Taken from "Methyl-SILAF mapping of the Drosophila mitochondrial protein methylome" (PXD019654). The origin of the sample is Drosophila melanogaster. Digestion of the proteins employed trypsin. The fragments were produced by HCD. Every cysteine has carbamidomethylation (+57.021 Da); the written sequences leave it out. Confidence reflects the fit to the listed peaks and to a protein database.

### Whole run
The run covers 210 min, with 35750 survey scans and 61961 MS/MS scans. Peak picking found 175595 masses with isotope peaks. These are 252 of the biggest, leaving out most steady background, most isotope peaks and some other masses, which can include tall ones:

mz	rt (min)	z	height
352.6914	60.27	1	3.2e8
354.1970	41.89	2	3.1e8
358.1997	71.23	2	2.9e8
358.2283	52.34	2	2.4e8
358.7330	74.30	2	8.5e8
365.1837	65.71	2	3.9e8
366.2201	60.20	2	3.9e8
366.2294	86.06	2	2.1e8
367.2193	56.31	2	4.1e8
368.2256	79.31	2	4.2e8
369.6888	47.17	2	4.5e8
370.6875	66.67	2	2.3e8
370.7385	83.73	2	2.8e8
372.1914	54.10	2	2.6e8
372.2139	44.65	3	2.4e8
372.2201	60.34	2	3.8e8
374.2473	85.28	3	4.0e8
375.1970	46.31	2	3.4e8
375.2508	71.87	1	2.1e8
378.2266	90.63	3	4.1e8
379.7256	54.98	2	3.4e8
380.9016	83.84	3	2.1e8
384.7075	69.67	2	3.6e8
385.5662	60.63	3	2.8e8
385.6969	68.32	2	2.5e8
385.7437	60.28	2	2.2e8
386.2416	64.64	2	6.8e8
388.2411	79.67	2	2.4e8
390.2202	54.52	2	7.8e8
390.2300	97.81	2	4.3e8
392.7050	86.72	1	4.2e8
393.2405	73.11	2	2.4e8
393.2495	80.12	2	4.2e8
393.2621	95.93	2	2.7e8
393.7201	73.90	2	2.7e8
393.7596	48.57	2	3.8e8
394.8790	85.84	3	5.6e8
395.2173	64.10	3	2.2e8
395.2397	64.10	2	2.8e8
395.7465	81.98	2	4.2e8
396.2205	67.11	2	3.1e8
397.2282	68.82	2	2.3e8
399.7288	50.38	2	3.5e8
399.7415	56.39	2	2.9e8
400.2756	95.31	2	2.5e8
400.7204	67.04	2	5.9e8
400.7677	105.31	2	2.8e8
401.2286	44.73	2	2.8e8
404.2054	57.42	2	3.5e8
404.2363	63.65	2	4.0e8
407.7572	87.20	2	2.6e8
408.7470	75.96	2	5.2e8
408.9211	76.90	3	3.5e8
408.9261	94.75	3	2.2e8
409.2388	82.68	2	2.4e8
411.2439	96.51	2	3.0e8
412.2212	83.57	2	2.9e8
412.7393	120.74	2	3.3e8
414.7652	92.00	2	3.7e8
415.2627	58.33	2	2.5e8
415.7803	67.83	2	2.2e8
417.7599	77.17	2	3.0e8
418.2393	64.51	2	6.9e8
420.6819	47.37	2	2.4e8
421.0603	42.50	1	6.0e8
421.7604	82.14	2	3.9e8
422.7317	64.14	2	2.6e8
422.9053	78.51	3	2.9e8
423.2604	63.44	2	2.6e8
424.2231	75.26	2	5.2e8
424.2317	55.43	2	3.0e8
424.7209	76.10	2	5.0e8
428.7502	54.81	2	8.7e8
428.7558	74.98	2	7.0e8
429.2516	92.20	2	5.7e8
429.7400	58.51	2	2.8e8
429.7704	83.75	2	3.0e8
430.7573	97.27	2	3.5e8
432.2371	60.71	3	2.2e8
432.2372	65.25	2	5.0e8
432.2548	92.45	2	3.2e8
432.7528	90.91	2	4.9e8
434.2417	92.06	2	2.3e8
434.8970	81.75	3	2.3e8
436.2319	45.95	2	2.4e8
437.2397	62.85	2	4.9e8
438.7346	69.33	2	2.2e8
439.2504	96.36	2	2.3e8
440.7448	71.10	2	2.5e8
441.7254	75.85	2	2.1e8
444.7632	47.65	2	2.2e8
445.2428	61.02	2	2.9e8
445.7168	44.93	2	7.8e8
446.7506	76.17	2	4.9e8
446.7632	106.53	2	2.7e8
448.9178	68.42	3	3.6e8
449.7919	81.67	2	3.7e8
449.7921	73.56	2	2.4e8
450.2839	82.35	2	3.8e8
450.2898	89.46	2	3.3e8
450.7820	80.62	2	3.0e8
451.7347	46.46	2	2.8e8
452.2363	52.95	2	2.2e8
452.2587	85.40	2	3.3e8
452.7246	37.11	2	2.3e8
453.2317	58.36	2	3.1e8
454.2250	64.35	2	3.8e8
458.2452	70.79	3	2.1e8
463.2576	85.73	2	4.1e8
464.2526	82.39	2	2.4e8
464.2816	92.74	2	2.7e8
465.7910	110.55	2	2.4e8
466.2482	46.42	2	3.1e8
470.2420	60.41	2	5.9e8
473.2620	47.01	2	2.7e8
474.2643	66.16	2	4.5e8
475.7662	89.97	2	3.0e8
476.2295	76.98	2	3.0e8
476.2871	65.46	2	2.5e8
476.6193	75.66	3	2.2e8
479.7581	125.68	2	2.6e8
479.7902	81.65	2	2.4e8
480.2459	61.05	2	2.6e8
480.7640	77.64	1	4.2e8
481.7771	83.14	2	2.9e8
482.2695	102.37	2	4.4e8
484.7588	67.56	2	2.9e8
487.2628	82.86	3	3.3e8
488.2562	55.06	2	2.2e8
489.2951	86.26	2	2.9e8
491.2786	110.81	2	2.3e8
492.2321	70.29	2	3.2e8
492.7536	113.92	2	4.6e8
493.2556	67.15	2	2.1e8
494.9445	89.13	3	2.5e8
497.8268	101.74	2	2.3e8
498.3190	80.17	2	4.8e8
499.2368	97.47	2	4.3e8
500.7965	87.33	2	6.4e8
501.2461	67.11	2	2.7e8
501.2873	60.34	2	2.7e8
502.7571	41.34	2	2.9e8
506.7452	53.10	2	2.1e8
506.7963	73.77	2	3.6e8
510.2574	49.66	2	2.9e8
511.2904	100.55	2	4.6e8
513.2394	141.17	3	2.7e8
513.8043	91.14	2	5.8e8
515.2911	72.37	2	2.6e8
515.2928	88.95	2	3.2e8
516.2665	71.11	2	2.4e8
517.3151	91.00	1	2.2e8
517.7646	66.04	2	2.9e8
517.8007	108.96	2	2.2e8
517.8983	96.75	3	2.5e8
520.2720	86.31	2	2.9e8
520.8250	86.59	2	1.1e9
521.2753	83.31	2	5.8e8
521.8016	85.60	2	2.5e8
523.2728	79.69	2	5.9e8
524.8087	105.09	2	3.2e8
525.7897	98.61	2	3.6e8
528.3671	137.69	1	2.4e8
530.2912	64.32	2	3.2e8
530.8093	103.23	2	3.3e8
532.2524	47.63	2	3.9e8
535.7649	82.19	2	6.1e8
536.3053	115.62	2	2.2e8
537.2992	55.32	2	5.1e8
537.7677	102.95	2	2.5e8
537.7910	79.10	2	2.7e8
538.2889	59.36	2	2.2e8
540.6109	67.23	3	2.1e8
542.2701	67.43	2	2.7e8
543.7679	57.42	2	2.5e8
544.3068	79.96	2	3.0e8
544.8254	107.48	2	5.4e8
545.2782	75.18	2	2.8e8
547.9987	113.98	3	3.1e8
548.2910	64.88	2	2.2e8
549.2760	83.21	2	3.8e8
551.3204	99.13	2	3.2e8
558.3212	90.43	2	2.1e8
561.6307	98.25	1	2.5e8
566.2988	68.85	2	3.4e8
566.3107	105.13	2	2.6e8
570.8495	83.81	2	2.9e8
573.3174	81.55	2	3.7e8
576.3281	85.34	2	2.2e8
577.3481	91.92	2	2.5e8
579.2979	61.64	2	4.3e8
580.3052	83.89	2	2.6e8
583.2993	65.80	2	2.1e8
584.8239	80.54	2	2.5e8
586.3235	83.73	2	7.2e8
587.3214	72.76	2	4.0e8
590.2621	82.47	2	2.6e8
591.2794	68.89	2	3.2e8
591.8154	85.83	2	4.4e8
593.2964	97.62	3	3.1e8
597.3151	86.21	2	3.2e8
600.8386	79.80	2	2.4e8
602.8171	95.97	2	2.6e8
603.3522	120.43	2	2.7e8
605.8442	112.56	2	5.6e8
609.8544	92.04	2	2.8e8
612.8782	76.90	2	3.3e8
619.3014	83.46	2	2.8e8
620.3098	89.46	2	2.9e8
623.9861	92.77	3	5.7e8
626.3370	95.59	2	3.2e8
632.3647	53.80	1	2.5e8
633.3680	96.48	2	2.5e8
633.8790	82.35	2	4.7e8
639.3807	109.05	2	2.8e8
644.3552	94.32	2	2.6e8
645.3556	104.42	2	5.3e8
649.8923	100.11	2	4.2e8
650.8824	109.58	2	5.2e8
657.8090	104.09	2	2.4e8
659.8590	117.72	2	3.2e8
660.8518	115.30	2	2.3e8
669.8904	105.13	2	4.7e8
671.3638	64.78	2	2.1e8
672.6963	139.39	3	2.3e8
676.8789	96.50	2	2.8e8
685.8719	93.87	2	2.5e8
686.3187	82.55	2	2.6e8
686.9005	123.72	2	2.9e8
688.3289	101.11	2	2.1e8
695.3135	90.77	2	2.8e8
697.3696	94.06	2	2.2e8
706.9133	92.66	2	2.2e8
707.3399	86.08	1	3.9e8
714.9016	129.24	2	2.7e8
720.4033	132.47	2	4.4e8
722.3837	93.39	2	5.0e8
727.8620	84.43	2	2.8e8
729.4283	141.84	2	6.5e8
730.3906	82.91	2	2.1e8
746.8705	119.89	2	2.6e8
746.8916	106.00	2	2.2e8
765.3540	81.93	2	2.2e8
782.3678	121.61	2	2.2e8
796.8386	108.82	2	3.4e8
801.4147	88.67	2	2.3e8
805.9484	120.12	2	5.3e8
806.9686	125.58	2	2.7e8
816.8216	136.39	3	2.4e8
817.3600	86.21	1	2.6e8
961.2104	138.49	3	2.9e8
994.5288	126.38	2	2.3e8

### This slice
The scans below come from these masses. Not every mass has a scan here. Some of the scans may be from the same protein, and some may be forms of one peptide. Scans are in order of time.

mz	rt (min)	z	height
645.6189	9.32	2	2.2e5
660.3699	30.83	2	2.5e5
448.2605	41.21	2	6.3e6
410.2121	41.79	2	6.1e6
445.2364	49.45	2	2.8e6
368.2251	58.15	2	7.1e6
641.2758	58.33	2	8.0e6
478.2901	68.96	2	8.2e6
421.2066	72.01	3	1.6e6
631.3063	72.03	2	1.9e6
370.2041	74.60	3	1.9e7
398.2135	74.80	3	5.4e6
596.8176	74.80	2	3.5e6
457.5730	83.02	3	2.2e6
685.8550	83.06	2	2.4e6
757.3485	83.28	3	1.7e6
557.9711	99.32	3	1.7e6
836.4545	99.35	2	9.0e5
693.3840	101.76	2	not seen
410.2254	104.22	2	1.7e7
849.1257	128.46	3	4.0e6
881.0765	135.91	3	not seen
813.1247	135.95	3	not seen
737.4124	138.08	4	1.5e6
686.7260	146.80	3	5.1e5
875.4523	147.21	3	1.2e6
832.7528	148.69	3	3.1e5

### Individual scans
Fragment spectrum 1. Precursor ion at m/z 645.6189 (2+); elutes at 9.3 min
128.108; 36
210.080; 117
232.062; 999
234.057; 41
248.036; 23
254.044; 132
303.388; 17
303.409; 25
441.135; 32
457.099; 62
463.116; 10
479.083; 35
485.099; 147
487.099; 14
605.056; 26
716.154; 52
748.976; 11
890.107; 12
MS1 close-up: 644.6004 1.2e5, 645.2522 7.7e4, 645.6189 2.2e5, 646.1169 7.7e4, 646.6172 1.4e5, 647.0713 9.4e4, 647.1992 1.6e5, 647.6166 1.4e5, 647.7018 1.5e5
Peaks accounted for: none
Possible identities: no reliable match

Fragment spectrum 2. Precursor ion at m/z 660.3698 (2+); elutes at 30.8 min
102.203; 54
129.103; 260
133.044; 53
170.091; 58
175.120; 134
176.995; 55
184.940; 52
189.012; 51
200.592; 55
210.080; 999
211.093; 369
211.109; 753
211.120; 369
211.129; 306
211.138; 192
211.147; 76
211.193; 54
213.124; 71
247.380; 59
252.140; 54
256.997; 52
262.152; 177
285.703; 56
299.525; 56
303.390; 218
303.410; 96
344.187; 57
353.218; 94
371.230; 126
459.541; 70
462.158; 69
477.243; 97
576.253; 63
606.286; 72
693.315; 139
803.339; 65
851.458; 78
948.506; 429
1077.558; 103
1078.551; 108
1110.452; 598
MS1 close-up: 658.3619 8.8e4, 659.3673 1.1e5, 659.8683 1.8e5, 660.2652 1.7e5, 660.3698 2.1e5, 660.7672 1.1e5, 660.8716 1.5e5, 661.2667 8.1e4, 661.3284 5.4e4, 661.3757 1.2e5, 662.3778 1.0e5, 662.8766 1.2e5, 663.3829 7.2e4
Peaks accounted for: none
Possible identities: no confident match

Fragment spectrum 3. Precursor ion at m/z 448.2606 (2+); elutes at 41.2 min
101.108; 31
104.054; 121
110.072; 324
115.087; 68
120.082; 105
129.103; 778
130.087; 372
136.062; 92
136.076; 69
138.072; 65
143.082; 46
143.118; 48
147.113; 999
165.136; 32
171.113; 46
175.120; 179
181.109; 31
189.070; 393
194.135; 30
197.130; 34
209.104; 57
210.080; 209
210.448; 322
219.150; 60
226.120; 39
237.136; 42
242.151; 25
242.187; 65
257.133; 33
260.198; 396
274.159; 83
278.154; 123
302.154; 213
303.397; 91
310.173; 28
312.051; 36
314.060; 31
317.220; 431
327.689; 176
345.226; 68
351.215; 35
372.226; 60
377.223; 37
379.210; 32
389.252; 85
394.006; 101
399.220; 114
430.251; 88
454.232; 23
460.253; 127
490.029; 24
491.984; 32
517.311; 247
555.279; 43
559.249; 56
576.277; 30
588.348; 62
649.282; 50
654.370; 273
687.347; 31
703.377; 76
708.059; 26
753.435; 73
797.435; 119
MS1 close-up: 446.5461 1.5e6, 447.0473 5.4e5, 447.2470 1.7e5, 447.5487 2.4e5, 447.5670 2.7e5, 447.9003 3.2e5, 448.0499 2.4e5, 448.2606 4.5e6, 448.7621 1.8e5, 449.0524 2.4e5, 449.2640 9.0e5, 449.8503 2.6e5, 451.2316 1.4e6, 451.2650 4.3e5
Peaks accounted for:
175.120: y1
389.252: y3
517.311: y4
654.370: y5
327.689: y5(2+)
753.435: y6
377.223: y6(2+)
143.082: b2
242.151: b3
379.210: b4
372.226: y3-NH3
115.087: a2
351.215: a4
110.072: immonium H
Possible identities:
- AAVHQLTR (98%)
From: Dihydropteridine reductase (Dhpr, Q9VSU6)

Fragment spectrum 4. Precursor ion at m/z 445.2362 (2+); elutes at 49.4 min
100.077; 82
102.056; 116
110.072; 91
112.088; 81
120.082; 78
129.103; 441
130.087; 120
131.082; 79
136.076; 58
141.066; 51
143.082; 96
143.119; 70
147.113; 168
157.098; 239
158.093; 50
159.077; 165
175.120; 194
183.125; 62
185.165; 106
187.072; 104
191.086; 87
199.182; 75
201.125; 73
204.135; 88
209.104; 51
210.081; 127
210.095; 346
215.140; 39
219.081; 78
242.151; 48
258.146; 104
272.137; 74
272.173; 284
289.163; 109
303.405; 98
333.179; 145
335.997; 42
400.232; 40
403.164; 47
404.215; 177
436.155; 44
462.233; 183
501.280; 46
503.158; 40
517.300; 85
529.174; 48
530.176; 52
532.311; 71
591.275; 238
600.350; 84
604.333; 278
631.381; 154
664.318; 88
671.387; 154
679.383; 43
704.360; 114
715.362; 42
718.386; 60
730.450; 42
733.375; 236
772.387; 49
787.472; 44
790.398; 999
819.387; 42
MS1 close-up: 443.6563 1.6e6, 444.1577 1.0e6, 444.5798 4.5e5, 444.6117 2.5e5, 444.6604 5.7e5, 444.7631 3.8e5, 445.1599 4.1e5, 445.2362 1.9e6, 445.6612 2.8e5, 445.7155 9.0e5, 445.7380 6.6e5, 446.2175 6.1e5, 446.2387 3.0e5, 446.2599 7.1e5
Peaks accounted for:
147.113: y1
333.179: y3
404.215: y4
517.300: y5
604.333: y6
733.375: y7
790.398: y8
157.098: b2
130.087: y1-NH3
715.362: y7-H2O
772.387: y8-H2O
129.103: a2
258.146: a3
242.151: internal LAG
102.056: immonium E
Possible identities:
- VGESLAGEK (99%)
From: Dihydropteridine reductase (Dhpr, Q9VSU6)
Another precursor seems to contribute: ADLEETGR, charge 2, m/z 445.72; its peaks: y1 175.120, b2 187.072, y4 462.233, y5 591.275, y6 704.360, y7 819.387

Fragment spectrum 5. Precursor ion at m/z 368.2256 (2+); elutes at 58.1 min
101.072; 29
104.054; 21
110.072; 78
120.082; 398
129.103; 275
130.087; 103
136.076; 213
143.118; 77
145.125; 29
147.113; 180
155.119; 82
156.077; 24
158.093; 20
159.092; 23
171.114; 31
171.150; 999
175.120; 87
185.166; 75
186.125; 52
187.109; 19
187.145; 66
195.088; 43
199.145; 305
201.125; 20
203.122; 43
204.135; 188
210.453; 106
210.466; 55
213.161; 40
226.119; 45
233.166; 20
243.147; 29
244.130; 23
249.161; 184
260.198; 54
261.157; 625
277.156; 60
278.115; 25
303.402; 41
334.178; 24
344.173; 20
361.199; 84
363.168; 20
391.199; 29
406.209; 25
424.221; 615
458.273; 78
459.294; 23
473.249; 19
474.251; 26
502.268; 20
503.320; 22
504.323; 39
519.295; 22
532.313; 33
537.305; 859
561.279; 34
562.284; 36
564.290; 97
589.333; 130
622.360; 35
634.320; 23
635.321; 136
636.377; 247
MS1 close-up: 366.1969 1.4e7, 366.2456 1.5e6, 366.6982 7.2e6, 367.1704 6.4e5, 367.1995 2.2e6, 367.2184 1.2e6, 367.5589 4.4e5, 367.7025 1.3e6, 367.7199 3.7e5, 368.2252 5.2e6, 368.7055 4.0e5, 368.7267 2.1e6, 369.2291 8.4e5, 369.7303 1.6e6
Peaks accounted for:
147.113: y1
204.135: y2
261.157: y3
424.221: y4
537.305: y5
636.377: y6
199.145: b2
532.313: b5
589.333: b6
129.103: y1-H2O
130.087: y1-NH3
186.125: y2-H2O
187.109: y2-NH3
243.147: y3-H2O
244.130: y3-NH3
406.209: y4-H2O
171.150: a2
504.323: a5
185.166: internal VI-CO
213.161: internal VI
249.161: internal IY-CO
277.156: internal IY
278.115: internal YGG
334.178: internal IYG
391.199: internal IYGG
136.076: immonium Y
Possible identities:
- VVIYGGK (99%)
From: Dihydropteridine reductase (Dhpr, Q9VSU6)

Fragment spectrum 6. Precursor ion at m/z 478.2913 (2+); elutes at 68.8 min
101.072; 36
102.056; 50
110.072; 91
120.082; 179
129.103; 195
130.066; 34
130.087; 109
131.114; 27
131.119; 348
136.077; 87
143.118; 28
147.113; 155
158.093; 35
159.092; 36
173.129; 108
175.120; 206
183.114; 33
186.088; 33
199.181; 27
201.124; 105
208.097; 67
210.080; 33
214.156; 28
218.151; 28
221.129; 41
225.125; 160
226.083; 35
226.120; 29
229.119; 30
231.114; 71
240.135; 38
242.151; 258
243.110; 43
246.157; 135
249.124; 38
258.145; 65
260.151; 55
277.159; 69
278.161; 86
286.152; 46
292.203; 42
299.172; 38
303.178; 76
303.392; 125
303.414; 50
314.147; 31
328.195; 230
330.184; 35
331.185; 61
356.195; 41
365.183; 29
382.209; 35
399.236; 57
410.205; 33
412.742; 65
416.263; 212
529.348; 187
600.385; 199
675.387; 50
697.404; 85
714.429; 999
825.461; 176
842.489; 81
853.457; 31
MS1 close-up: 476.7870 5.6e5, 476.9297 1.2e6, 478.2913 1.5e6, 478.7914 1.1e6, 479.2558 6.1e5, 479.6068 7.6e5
Peaks accounted for:
175.120: y1
303.178: y2
416.263: y3
529.348: y4
600.385: y5
714.429: y6
842.489: y7
242.151: b2
356.195: b3
158.093: y1-NH3
286.152: y2-NH3
399.236: y3-NH3
697.404: y6-NH3
825.461: y7-NH3
225.125: b2-NH3
410.205: b4-NH3
214.156: a2
328.195: a3
186.088: internal NA
243.110: internal QN
299.172: internal NAI
314.147: internal QNA
101.072: immonium Q
Possible identities:
- LQNAILQR (99%)
From: peptidyl-tRNA hydrolase (Dmel\CG17327, Q9VG06)

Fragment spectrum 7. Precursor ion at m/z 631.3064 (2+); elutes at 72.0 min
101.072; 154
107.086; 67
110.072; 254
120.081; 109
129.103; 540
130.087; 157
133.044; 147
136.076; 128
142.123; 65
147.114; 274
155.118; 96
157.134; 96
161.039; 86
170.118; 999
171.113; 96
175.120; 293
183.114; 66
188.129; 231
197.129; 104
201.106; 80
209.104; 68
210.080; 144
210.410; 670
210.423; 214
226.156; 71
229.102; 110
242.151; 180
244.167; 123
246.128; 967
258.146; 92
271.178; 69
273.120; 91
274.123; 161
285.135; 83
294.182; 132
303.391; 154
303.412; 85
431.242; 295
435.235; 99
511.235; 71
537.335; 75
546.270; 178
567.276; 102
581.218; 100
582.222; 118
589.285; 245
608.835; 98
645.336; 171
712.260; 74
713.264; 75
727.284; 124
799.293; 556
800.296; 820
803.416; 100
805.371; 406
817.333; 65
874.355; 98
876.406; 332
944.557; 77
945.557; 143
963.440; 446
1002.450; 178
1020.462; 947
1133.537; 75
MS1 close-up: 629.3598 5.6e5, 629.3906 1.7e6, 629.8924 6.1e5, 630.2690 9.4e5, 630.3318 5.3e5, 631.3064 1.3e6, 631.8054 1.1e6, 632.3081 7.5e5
Peaks accounted for:
147.114: y1
294.182: y2
431.242: y3
546.270: y4
645.336: y5
805.371: y6
876.406: y7
963.440: y8
1020.462: y9
1133.537: y10
567.276: y10(2+)
242.151: b3
129.103: y1-H2O
130.087: y1-NH3
1002.450: y9-H2O
101.072: a2
258.146: internal LGS
110.072: immonium H
120.081: immonium F
133.044: immonium C(cam)
Possible identities:
- GALGSACVDHFK (99%)
From: Dihydropteridine reductase (Dhpr, Q9VSU6)

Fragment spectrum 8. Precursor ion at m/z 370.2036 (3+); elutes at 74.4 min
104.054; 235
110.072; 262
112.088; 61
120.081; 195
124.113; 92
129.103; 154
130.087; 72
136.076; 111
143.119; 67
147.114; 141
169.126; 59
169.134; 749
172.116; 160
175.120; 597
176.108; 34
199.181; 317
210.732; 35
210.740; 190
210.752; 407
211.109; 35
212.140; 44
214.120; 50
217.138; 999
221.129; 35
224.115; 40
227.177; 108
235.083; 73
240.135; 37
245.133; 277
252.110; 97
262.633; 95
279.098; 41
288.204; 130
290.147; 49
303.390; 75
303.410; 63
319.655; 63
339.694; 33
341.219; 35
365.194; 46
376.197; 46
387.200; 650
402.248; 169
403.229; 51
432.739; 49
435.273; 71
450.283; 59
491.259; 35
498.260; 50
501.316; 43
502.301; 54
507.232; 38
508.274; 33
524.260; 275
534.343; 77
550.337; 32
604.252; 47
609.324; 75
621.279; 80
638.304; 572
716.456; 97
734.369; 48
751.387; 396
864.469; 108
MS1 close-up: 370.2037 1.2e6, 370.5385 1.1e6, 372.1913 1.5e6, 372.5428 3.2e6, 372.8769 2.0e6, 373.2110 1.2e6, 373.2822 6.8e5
Peaks accounted for:
175.120: y1
290.147: y2
387.200: y3
524.260: y4
262.633: y4(2+)
638.304: y5
319.655: y5(2+)
751.387: y6
376.197: y6(2+)
864.469: y7
432.739: y7(2+)
498.260: y8(2+)
245.133: b2
507.232: y4-NH3
621.279: y5-NH3
217.138: a2
199.181: internal LL-CO
224.115: internal NH-CO
227.177: internal LL
252.110: internal NH
341.219: internal LLN
365.194: internal LNH
104.054: immonium M
110.072: immonium H
112.088: immonium R-NH3
Possible identities:
- IMLLNHPDR (99%)
From: Mitochondrial import inner membrane translocase subunit TIM14 (Tim14, Q9VTJ8)

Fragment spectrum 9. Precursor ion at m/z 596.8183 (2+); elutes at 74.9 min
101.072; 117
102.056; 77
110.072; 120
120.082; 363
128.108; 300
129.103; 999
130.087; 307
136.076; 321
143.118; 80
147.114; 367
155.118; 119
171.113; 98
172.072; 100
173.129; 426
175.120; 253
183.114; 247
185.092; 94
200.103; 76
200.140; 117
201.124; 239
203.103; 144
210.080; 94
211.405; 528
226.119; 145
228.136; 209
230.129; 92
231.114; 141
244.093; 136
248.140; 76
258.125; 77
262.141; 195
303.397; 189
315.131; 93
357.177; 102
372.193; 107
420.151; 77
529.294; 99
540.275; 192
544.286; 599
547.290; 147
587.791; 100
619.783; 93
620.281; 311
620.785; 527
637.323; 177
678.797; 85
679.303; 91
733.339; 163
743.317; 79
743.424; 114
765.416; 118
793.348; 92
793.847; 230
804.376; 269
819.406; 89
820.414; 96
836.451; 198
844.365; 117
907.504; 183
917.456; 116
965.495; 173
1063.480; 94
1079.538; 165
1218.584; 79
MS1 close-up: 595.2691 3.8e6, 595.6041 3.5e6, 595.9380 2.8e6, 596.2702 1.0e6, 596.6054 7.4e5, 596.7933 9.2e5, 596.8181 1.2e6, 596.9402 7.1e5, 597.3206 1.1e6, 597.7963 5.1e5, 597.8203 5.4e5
Peaks accounted for:
147.114: y1
262.141: y2
637.323: y5
765.416: y6
836.451: y7
965.495: y8
1079.538: y9
540.275: y9(2+)
228.136: b2
357.177: b3
129.103: y1-H2O
130.087: y1-NH3
200.140: a2
315.131: internal NEA
102.056: immonium E
120.082: immonium F
Possible identities:
- INEAKDFLDK (99%)
From: Mitochondrial import inner membrane translocase subunit TIM14 (Tim14, Q9VTJ8)

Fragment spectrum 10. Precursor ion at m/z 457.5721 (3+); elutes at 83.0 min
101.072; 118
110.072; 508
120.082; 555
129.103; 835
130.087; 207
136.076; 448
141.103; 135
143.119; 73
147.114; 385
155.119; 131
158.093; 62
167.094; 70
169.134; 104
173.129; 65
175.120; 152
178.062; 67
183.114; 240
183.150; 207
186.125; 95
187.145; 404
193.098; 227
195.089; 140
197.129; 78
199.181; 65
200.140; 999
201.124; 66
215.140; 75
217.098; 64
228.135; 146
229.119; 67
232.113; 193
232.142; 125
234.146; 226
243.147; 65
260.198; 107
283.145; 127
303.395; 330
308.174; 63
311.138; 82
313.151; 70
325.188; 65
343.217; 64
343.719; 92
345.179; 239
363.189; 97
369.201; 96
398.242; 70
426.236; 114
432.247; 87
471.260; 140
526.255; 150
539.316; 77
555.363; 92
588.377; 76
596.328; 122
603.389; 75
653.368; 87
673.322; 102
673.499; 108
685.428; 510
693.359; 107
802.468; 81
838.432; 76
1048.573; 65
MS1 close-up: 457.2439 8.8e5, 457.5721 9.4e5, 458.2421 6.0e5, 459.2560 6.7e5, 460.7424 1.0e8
Peaks accounted for:
147.114: y1
234.146: y2
363.189: y3
526.255: y4
673.322: y5
243.147: b2
471.260: b4
129.103: y1-H2O
130.087: y1-NH3
345.179: y3-H2O
325.188: b3-NH3
120.082: immonium F
136.076: immonium Y
Possible identities:
- NKVELNFYESK (99%)
From: MIP05919p (Dmel\CG4884, Q9VAX9)

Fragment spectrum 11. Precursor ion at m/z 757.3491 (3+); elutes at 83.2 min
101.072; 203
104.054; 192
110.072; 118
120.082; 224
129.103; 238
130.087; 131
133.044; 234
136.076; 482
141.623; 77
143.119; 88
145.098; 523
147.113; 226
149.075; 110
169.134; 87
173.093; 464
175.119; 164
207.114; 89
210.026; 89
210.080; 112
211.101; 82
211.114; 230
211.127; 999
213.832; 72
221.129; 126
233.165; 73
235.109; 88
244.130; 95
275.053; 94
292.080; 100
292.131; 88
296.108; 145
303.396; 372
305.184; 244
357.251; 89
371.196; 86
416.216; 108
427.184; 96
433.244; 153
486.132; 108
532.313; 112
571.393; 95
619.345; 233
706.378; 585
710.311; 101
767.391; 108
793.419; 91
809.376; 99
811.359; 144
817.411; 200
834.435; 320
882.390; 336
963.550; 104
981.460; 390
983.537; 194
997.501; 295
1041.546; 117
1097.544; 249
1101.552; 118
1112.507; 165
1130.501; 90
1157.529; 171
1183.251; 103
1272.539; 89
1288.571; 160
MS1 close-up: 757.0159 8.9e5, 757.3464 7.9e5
Peaks accounted for:
147.113: y1
305.184: y3
433.244: y4
532.313: y5
619.345: y6
706.378: y7
834.435: y8
997.501: y9
1157.529: y10
1288.571: y11
173.093: b2
244.130: b3
811.359: b8
882.390: b9
981.460: b10
1112.507: b11
1272.539: b12
129.103: y1-H2O
130.087: y1-NH3
416.216: y4-NH3
817.411: y8-NH3
145.098: a2
292.080: internal MC
292.131: internal YQ
101.072: immonium Q
104.054: immonium M
110.072: immonium H
133.044: immonium C(cam)
136.076: immonium Y
Possible identities:
- TAAQCAHAAVMCYQSSVQGTK selected as M+1 (99%)
From: peptidyl-tRNA hydrolase (Dmel\CG17327, Q9VG06)

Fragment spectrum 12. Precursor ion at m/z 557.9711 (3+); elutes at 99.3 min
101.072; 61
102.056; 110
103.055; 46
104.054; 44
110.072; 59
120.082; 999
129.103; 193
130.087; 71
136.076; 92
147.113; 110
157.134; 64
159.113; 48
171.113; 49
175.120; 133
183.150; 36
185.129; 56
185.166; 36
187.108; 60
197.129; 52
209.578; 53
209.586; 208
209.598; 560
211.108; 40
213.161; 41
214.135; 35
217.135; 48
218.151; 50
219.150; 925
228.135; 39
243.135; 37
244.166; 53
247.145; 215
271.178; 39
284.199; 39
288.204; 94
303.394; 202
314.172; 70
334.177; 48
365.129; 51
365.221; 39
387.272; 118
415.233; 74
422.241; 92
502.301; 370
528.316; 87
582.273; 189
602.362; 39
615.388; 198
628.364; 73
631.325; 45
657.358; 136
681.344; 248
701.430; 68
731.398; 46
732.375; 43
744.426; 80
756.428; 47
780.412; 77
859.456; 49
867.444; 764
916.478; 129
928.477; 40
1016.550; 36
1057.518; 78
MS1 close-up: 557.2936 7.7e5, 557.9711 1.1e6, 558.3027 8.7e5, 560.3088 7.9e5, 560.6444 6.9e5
Peaks accounted for:
175.120: y1
288.204: y2
387.272: y3
502.301: y4
615.388: y5
744.426: y6
859.456: y7
916.478: y8
415.233: b4
528.316: b5
657.358: b6
756.428: b7
928.477: b9
1057.518: b10
271.178: y2-NH3
101.072: immonium Q
102.056: immonium E
Possible identities:
- KSAQLEVGDEIDVIR (99%)
From: MIP05919p (Dmel\CG4884, Q9VAX9)

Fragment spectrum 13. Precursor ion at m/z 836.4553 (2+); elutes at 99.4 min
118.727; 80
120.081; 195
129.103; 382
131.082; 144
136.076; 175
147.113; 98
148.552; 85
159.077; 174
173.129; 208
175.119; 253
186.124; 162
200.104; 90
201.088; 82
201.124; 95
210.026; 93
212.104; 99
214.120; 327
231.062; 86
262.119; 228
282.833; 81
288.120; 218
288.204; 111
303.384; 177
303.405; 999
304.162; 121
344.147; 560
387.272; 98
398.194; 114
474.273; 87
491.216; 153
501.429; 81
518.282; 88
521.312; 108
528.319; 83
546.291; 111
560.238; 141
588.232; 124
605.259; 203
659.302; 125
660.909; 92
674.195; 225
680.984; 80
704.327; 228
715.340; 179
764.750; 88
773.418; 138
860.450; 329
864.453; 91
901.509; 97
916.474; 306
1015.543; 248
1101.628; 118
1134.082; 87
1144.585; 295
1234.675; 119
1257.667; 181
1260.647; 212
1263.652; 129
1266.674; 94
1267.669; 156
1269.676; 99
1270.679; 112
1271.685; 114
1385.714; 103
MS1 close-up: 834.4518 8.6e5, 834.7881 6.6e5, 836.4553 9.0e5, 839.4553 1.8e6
The same neutral mass as scan 12, at another charge and at about the same time. Recurring here: scan 12's b5, y1, y2, y3 and y8.
Peaks accounted for:
175.119: y1
288.204: y2
387.272: y3
916.474: y8
1015.543: y9
1144.585: y10
1257.667: y11
1385.714: y12
528.319: b5
Possible identities:
- KSAQLEVGDEIDVIR (99%)
From: MIP05919p (Dmel\CG4884, Q9VAX9)

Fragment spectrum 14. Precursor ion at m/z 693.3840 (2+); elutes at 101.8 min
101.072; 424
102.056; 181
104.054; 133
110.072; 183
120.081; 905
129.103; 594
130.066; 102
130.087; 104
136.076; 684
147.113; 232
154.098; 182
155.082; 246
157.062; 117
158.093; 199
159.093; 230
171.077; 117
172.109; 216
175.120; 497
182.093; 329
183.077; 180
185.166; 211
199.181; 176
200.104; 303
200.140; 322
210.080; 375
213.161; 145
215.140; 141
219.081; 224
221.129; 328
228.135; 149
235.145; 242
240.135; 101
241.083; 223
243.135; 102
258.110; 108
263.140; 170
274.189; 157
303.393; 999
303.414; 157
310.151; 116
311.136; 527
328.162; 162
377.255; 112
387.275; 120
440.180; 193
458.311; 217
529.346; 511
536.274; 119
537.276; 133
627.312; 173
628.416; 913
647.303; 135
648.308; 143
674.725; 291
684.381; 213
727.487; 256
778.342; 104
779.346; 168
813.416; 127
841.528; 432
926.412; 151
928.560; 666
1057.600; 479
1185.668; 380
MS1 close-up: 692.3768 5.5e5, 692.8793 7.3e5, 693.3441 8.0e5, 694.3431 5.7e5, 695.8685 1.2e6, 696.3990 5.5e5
Peaks accounted for:
175.120: y1
274.189: y2
387.275: y3
458.311: y4
529.346: y5
628.416: y6
727.487: y7
841.528: y8
928.560: y9
1057.600: y10
1185.668: y11
200.104: b2
328.162: b3
158.093: y1-NH3
182.093: b2-H2O
183.077: b2-NH3
310.151: b3-H2O
311.136: b3-NH3
440.180: b4-NH3
101.072: a1
172.109: a2
185.166: internal LV-CO
213.161: internal LV
258.110: internal QE
102.056: immonium E
Possible identities:
- QAQESNVVAALVR selected as M+1 (99%)
From: peptidyl-tRNA hydrolase (Dmel\CG17327, Q9VG06)

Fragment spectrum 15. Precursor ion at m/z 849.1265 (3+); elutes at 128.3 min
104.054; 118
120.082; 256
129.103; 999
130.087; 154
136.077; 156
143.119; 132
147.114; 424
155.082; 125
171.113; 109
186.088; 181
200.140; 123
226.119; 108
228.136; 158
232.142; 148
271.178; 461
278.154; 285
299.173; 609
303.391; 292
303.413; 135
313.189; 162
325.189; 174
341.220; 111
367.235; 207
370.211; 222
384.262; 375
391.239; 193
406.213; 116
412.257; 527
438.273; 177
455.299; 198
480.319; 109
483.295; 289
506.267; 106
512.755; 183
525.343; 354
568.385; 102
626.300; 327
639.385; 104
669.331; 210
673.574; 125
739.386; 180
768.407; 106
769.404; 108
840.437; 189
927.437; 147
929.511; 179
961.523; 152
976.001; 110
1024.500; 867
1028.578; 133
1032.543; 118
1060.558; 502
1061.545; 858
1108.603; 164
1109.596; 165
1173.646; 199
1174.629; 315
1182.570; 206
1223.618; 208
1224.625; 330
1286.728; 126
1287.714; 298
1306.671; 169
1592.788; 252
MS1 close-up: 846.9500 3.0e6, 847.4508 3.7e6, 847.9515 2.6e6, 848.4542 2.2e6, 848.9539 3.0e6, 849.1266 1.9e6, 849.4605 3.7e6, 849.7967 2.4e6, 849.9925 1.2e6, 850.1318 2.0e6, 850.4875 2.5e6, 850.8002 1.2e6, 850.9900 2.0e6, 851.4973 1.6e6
Peaks accounted for:
147.114: y1
406.213: y4
626.300: y6
739.386: y7
1024.500: y10
512.755: y10(2+)
1182.570: y12
1592.788: y16
186.088: b3
299.173: b4
412.257: b5
483.295: b6
129.103: y1-H2O
130.087: y1-NH3
200.140: y2-H2O
271.178: a4
384.262: a5
455.299: a6
228.136: internal GGL
341.220: internal GGLL
104.054: immonium M
136.077: immonium Y
Possible identities:
- AGGLLALTGAKPALEGTPGMIGYGMAK (90%)
From: Dihydropteridine reductase (Dhpr, Q9VSU6)

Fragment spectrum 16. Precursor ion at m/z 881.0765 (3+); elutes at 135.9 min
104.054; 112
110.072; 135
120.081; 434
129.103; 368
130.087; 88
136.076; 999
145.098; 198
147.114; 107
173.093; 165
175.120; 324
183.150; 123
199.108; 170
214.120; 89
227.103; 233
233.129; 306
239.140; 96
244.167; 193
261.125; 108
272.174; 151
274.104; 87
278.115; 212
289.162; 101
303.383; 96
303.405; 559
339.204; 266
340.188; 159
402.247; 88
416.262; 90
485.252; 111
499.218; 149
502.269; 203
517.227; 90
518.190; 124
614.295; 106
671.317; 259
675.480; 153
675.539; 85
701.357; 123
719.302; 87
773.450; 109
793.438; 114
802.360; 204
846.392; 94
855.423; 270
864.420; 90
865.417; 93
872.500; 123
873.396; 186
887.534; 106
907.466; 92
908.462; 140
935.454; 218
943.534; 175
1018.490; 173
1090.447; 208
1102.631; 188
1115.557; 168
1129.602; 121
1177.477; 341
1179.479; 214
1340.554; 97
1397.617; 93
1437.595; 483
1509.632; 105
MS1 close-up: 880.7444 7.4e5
Peaks accounted for: none
Possible identities: no reliable match

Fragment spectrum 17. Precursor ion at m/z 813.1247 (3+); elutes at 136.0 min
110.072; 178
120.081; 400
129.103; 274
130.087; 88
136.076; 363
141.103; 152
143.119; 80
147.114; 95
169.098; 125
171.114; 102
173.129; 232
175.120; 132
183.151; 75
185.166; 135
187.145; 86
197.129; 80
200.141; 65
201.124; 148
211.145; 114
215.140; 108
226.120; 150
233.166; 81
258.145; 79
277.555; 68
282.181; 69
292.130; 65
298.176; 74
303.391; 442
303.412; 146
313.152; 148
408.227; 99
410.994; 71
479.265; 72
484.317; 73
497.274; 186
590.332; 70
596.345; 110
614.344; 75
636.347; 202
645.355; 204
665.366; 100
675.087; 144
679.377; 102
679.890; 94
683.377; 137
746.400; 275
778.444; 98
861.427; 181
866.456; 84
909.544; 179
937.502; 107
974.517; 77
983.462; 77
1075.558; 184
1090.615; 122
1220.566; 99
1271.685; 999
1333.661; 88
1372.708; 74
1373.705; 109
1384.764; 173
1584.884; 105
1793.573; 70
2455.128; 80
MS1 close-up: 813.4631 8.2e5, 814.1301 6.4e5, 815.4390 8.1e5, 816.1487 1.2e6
Peaks accounted for:
147.114: y1
645.355: y5
746.400: y6
861.427: y7
974.517: y8
1075.558: y9
1271.685: y11
636.347: y11(2+)
1384.764: y12
1584.884: y14
1090.615: y21(2+)
258.145: b3
683.377: b8
129.103: y1-H2O
130.087: y1-NH3
408.227: b5-H2O
665.366: b8-H2O
226.120: internal PAG
282.181: internal LPA
298.176: internal PVT
313.152: internal PAGS
497.274: internal PAGSLA
Possible identities:
- SGLPAGSLAVSILPVTLDTPMNRK (90%)
From: Dihydropteridine reductase (Dhpr, Q9VSU6)

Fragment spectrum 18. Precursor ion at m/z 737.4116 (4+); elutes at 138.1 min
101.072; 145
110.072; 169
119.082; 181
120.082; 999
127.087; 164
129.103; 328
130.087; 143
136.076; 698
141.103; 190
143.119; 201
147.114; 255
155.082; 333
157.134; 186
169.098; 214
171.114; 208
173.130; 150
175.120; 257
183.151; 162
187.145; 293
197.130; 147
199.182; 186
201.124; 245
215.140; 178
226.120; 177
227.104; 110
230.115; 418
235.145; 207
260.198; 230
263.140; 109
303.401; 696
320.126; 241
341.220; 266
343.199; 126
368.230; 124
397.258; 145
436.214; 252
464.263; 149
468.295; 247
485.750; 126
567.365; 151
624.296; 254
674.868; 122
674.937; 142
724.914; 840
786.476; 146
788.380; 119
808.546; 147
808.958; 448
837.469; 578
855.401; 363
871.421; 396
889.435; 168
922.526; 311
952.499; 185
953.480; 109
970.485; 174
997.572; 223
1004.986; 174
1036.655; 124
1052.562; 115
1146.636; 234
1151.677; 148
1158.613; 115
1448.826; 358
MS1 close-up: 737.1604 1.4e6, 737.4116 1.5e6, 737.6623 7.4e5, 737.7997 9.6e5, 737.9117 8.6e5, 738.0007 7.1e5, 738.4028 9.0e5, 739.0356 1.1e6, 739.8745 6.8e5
Peaks accounted for:
147.114: y1
260.198: y2
397.258: y3
468.295: y4
567.365: y5
808.546: y7
1036.655: y9
1151.677: y10
1448.826: y13
724.914: y13(2+)
808.958: y15(2+)
837.469: y16(2+)
922.526: y18(2+)
230.115: b2
343.199: b3
788.380: b8
889.435: b9
1158.613: b12
129.103: y1-H2O
130.087: y1-NH3
871.421: b9-H2O
970.485: b10-H2O
226.120: internal GPA
341.220: internal LGLG
101.072: immonium Q
110.072: immonium H
Possible identities:
- TQLESGTATVLGLGPAPAEDLDKLVAHLK selected as M+2 (99%)
From: peptidyl-tRNA hydrolase (Dmel\CG17327, Q9VG06)

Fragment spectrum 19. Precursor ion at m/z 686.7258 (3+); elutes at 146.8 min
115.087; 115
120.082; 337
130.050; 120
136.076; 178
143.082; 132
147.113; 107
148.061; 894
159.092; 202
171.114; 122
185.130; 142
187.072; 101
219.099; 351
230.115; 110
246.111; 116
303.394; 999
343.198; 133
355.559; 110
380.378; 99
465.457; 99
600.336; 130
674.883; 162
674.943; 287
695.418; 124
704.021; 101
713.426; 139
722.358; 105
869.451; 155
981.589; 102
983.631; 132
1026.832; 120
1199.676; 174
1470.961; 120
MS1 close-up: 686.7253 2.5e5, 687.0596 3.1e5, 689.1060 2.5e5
Peaks accounted for:
148.061: y1
219.099: y2
246.111: b3
600.336: b6
713.426: b7
1199.676: b12
130.050: y1-H2O
695.418: b7-H2O
343.198: internal ITQ
Possible identities:
- TGSLLQLITTNGITQLIAAE selected as M+1 (90%)
From: Dihydropteridine reductase (Dhpr, Q9VSU6)

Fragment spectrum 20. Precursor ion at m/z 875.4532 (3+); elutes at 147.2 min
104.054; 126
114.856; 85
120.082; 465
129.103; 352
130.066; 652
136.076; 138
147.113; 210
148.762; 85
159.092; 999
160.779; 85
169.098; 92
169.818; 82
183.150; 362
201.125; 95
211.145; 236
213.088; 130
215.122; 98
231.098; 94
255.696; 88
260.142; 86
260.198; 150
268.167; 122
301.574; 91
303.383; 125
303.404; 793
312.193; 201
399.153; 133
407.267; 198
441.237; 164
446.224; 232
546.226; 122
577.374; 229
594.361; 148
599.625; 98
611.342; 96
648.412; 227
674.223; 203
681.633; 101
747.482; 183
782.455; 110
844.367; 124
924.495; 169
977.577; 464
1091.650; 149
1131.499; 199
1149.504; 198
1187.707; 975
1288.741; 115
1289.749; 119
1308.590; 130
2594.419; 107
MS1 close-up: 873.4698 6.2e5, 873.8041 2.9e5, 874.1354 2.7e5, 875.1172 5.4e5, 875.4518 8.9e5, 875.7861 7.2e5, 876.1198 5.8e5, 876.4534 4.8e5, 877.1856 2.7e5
Peaks accounted for:
147.113: y1
260.198: y2
407.267: y3
577.374: y5
648.412: y6
747.482: y7
977.577: y9
1187.707: y11
594.361: y11(2+)
446.224: b3
844.367: b7
1149.504: b10
129.103: y1-H2O
1131.499: b10-H2O
183.150: internal PL-CO
211.145: internal PL
213.088: internal PD
231.098: internal TE
312.193: internal TPL
399.153: internal PDAD
441.237: internal PLTE
546.226: internal PDADF
611.342: internal PLTEVA
104.054: immonium M
120.082: immonium F
159.092: immonium W
Possible identities:
- KWMPDADFGTWTPLTEVAGLFLK selected as M+1 (99%)
From: Dihydropteridine reductase (Dhpr, Q9VSU6)

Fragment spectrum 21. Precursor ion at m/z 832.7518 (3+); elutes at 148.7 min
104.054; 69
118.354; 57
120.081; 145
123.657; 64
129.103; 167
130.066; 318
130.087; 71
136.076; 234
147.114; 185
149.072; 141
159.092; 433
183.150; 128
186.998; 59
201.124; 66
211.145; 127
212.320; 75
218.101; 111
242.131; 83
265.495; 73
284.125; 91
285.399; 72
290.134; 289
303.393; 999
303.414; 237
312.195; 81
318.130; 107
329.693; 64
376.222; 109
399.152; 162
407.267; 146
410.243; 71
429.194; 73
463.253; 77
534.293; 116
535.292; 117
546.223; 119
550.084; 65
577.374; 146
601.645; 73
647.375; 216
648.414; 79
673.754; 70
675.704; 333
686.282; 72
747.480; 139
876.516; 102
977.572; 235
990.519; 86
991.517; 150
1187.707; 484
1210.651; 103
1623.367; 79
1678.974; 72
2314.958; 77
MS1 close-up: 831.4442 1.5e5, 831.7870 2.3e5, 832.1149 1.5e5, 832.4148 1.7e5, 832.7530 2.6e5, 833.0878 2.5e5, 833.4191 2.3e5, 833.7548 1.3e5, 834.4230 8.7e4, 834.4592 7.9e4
Peaks accounted for:
147.114: y1
407.267: y3
577.374: y5
648.414: y6
747.480: y7
876.516: y8
977.572: y9
1187.707: y11
318.130: b2
129.103: y1-H2O
130.087: y1-NH3
290.134: a2
284.125: internal PDA
312.195: internal TPL
399.152: internal PDAD
546.223: internal PDADF
104.054: immonium M
120.081: immonium F
159.092: immonium W
Possible identities:
- WMPDADFGTWTPLTEVAGLFLK selected as M+1 (90%)
From: Dihydropteridine reductase (Dhpr, Q9VSU6)

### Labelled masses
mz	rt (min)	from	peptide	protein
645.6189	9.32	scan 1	unassigned	-
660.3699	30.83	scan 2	unassigned	-
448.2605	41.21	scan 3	AAVHQLTR	Dhpr
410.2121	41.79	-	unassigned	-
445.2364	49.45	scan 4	VGESLAGEK	Dhpr
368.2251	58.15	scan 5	VVIYGGK	Dhpr
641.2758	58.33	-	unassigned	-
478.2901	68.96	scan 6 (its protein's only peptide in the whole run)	LQNAILQR	peptidyl-tRNA hydrolase (Q9VG06) (rests on one peptide)
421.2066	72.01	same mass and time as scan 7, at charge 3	GALGSACVDHFK	Dhpr
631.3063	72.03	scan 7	GALGSACVDHFK	Dhpr
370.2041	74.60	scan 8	IMLLNHPDR	Tim14
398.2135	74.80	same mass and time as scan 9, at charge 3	INEAKDFLDK	Tim14
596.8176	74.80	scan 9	INEAKDFLDK	Tim14
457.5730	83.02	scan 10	NKVELNFYESK	MIP05919p (Q9VAX9)
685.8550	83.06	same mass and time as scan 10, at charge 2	NKVELNFYESK	MIP05919p (Q9VAX9)
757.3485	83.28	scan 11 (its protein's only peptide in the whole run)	TAAQCAHAAVMCYQSSVQGTK selected as M+1	peptidyl-tRNA hydrolase (Q9VG06) (rests on one peptide)
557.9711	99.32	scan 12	KSAQLEVGDEIDVIR	MIP05919p (Q9VAX9)
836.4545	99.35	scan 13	KSAQLEVGDEIDVIR	MIP05919p (Q9VAX9)
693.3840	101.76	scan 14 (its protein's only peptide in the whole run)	QAQESNVVAALVR selected as M+1	peptidyl-tRNA hydrolase (Q9VG06) (rests on one peptide)
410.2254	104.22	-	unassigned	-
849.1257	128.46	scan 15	AGGLLALTGAKPALEGTPGMIGYGMAK	Dhpr
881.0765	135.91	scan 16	unassigned	-
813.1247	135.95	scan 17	SGLPAGSLAVSILPVTLDTPMNRK	Dhpr
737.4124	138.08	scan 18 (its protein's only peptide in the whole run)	TQLESGTATVLGLGPAPAEDLDKLVAHLK selected as M+2	peptidyl-tRNA hydrolase (Q9VG06) (rests on one peptide)
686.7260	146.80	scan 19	TGSLLQLITTNGITQLIAAE selected as M+1	Dhpr
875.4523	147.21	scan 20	KWMPDADFGTWTPLTEVAGLFLK selected as M+1	Dhpr
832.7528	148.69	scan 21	WMPDADFGTWTPLTEVAGLFLK selected as M+1	Dhpr

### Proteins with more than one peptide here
- Scans 3, 4, 5, 7, 15, 17, 19, 20 and 21: 9 peptides of Dihydropteridine reductase (Dhpr, Q9VSU6). These scans cover residues 6-24, 64-72, 120-154, 161-206 and 216-235 of its 235 residues.
- Scans 6, 11, 14 and 18: 4 peptides of peptidyl-tRNA hydrolase (Dmel\CG17327, Q9VG06). These scans cover residues 39-67, 92-104 and 109-137 of its 139 residues.
- Scans 8 and 9: 2 peptides of Mitochondrial import inner membrane translocase subunit TIM14 (Tim14, Q9VTJ8). These scans cover residues 89-97 and 107-116 of its 118 residues.
- Scans 10, 12 and 13: 2 peptides of MIP05919p (Dmel\CG4884, Q9VAX9). These scans cover residues 98-108 and 119-133 of its 189 residues.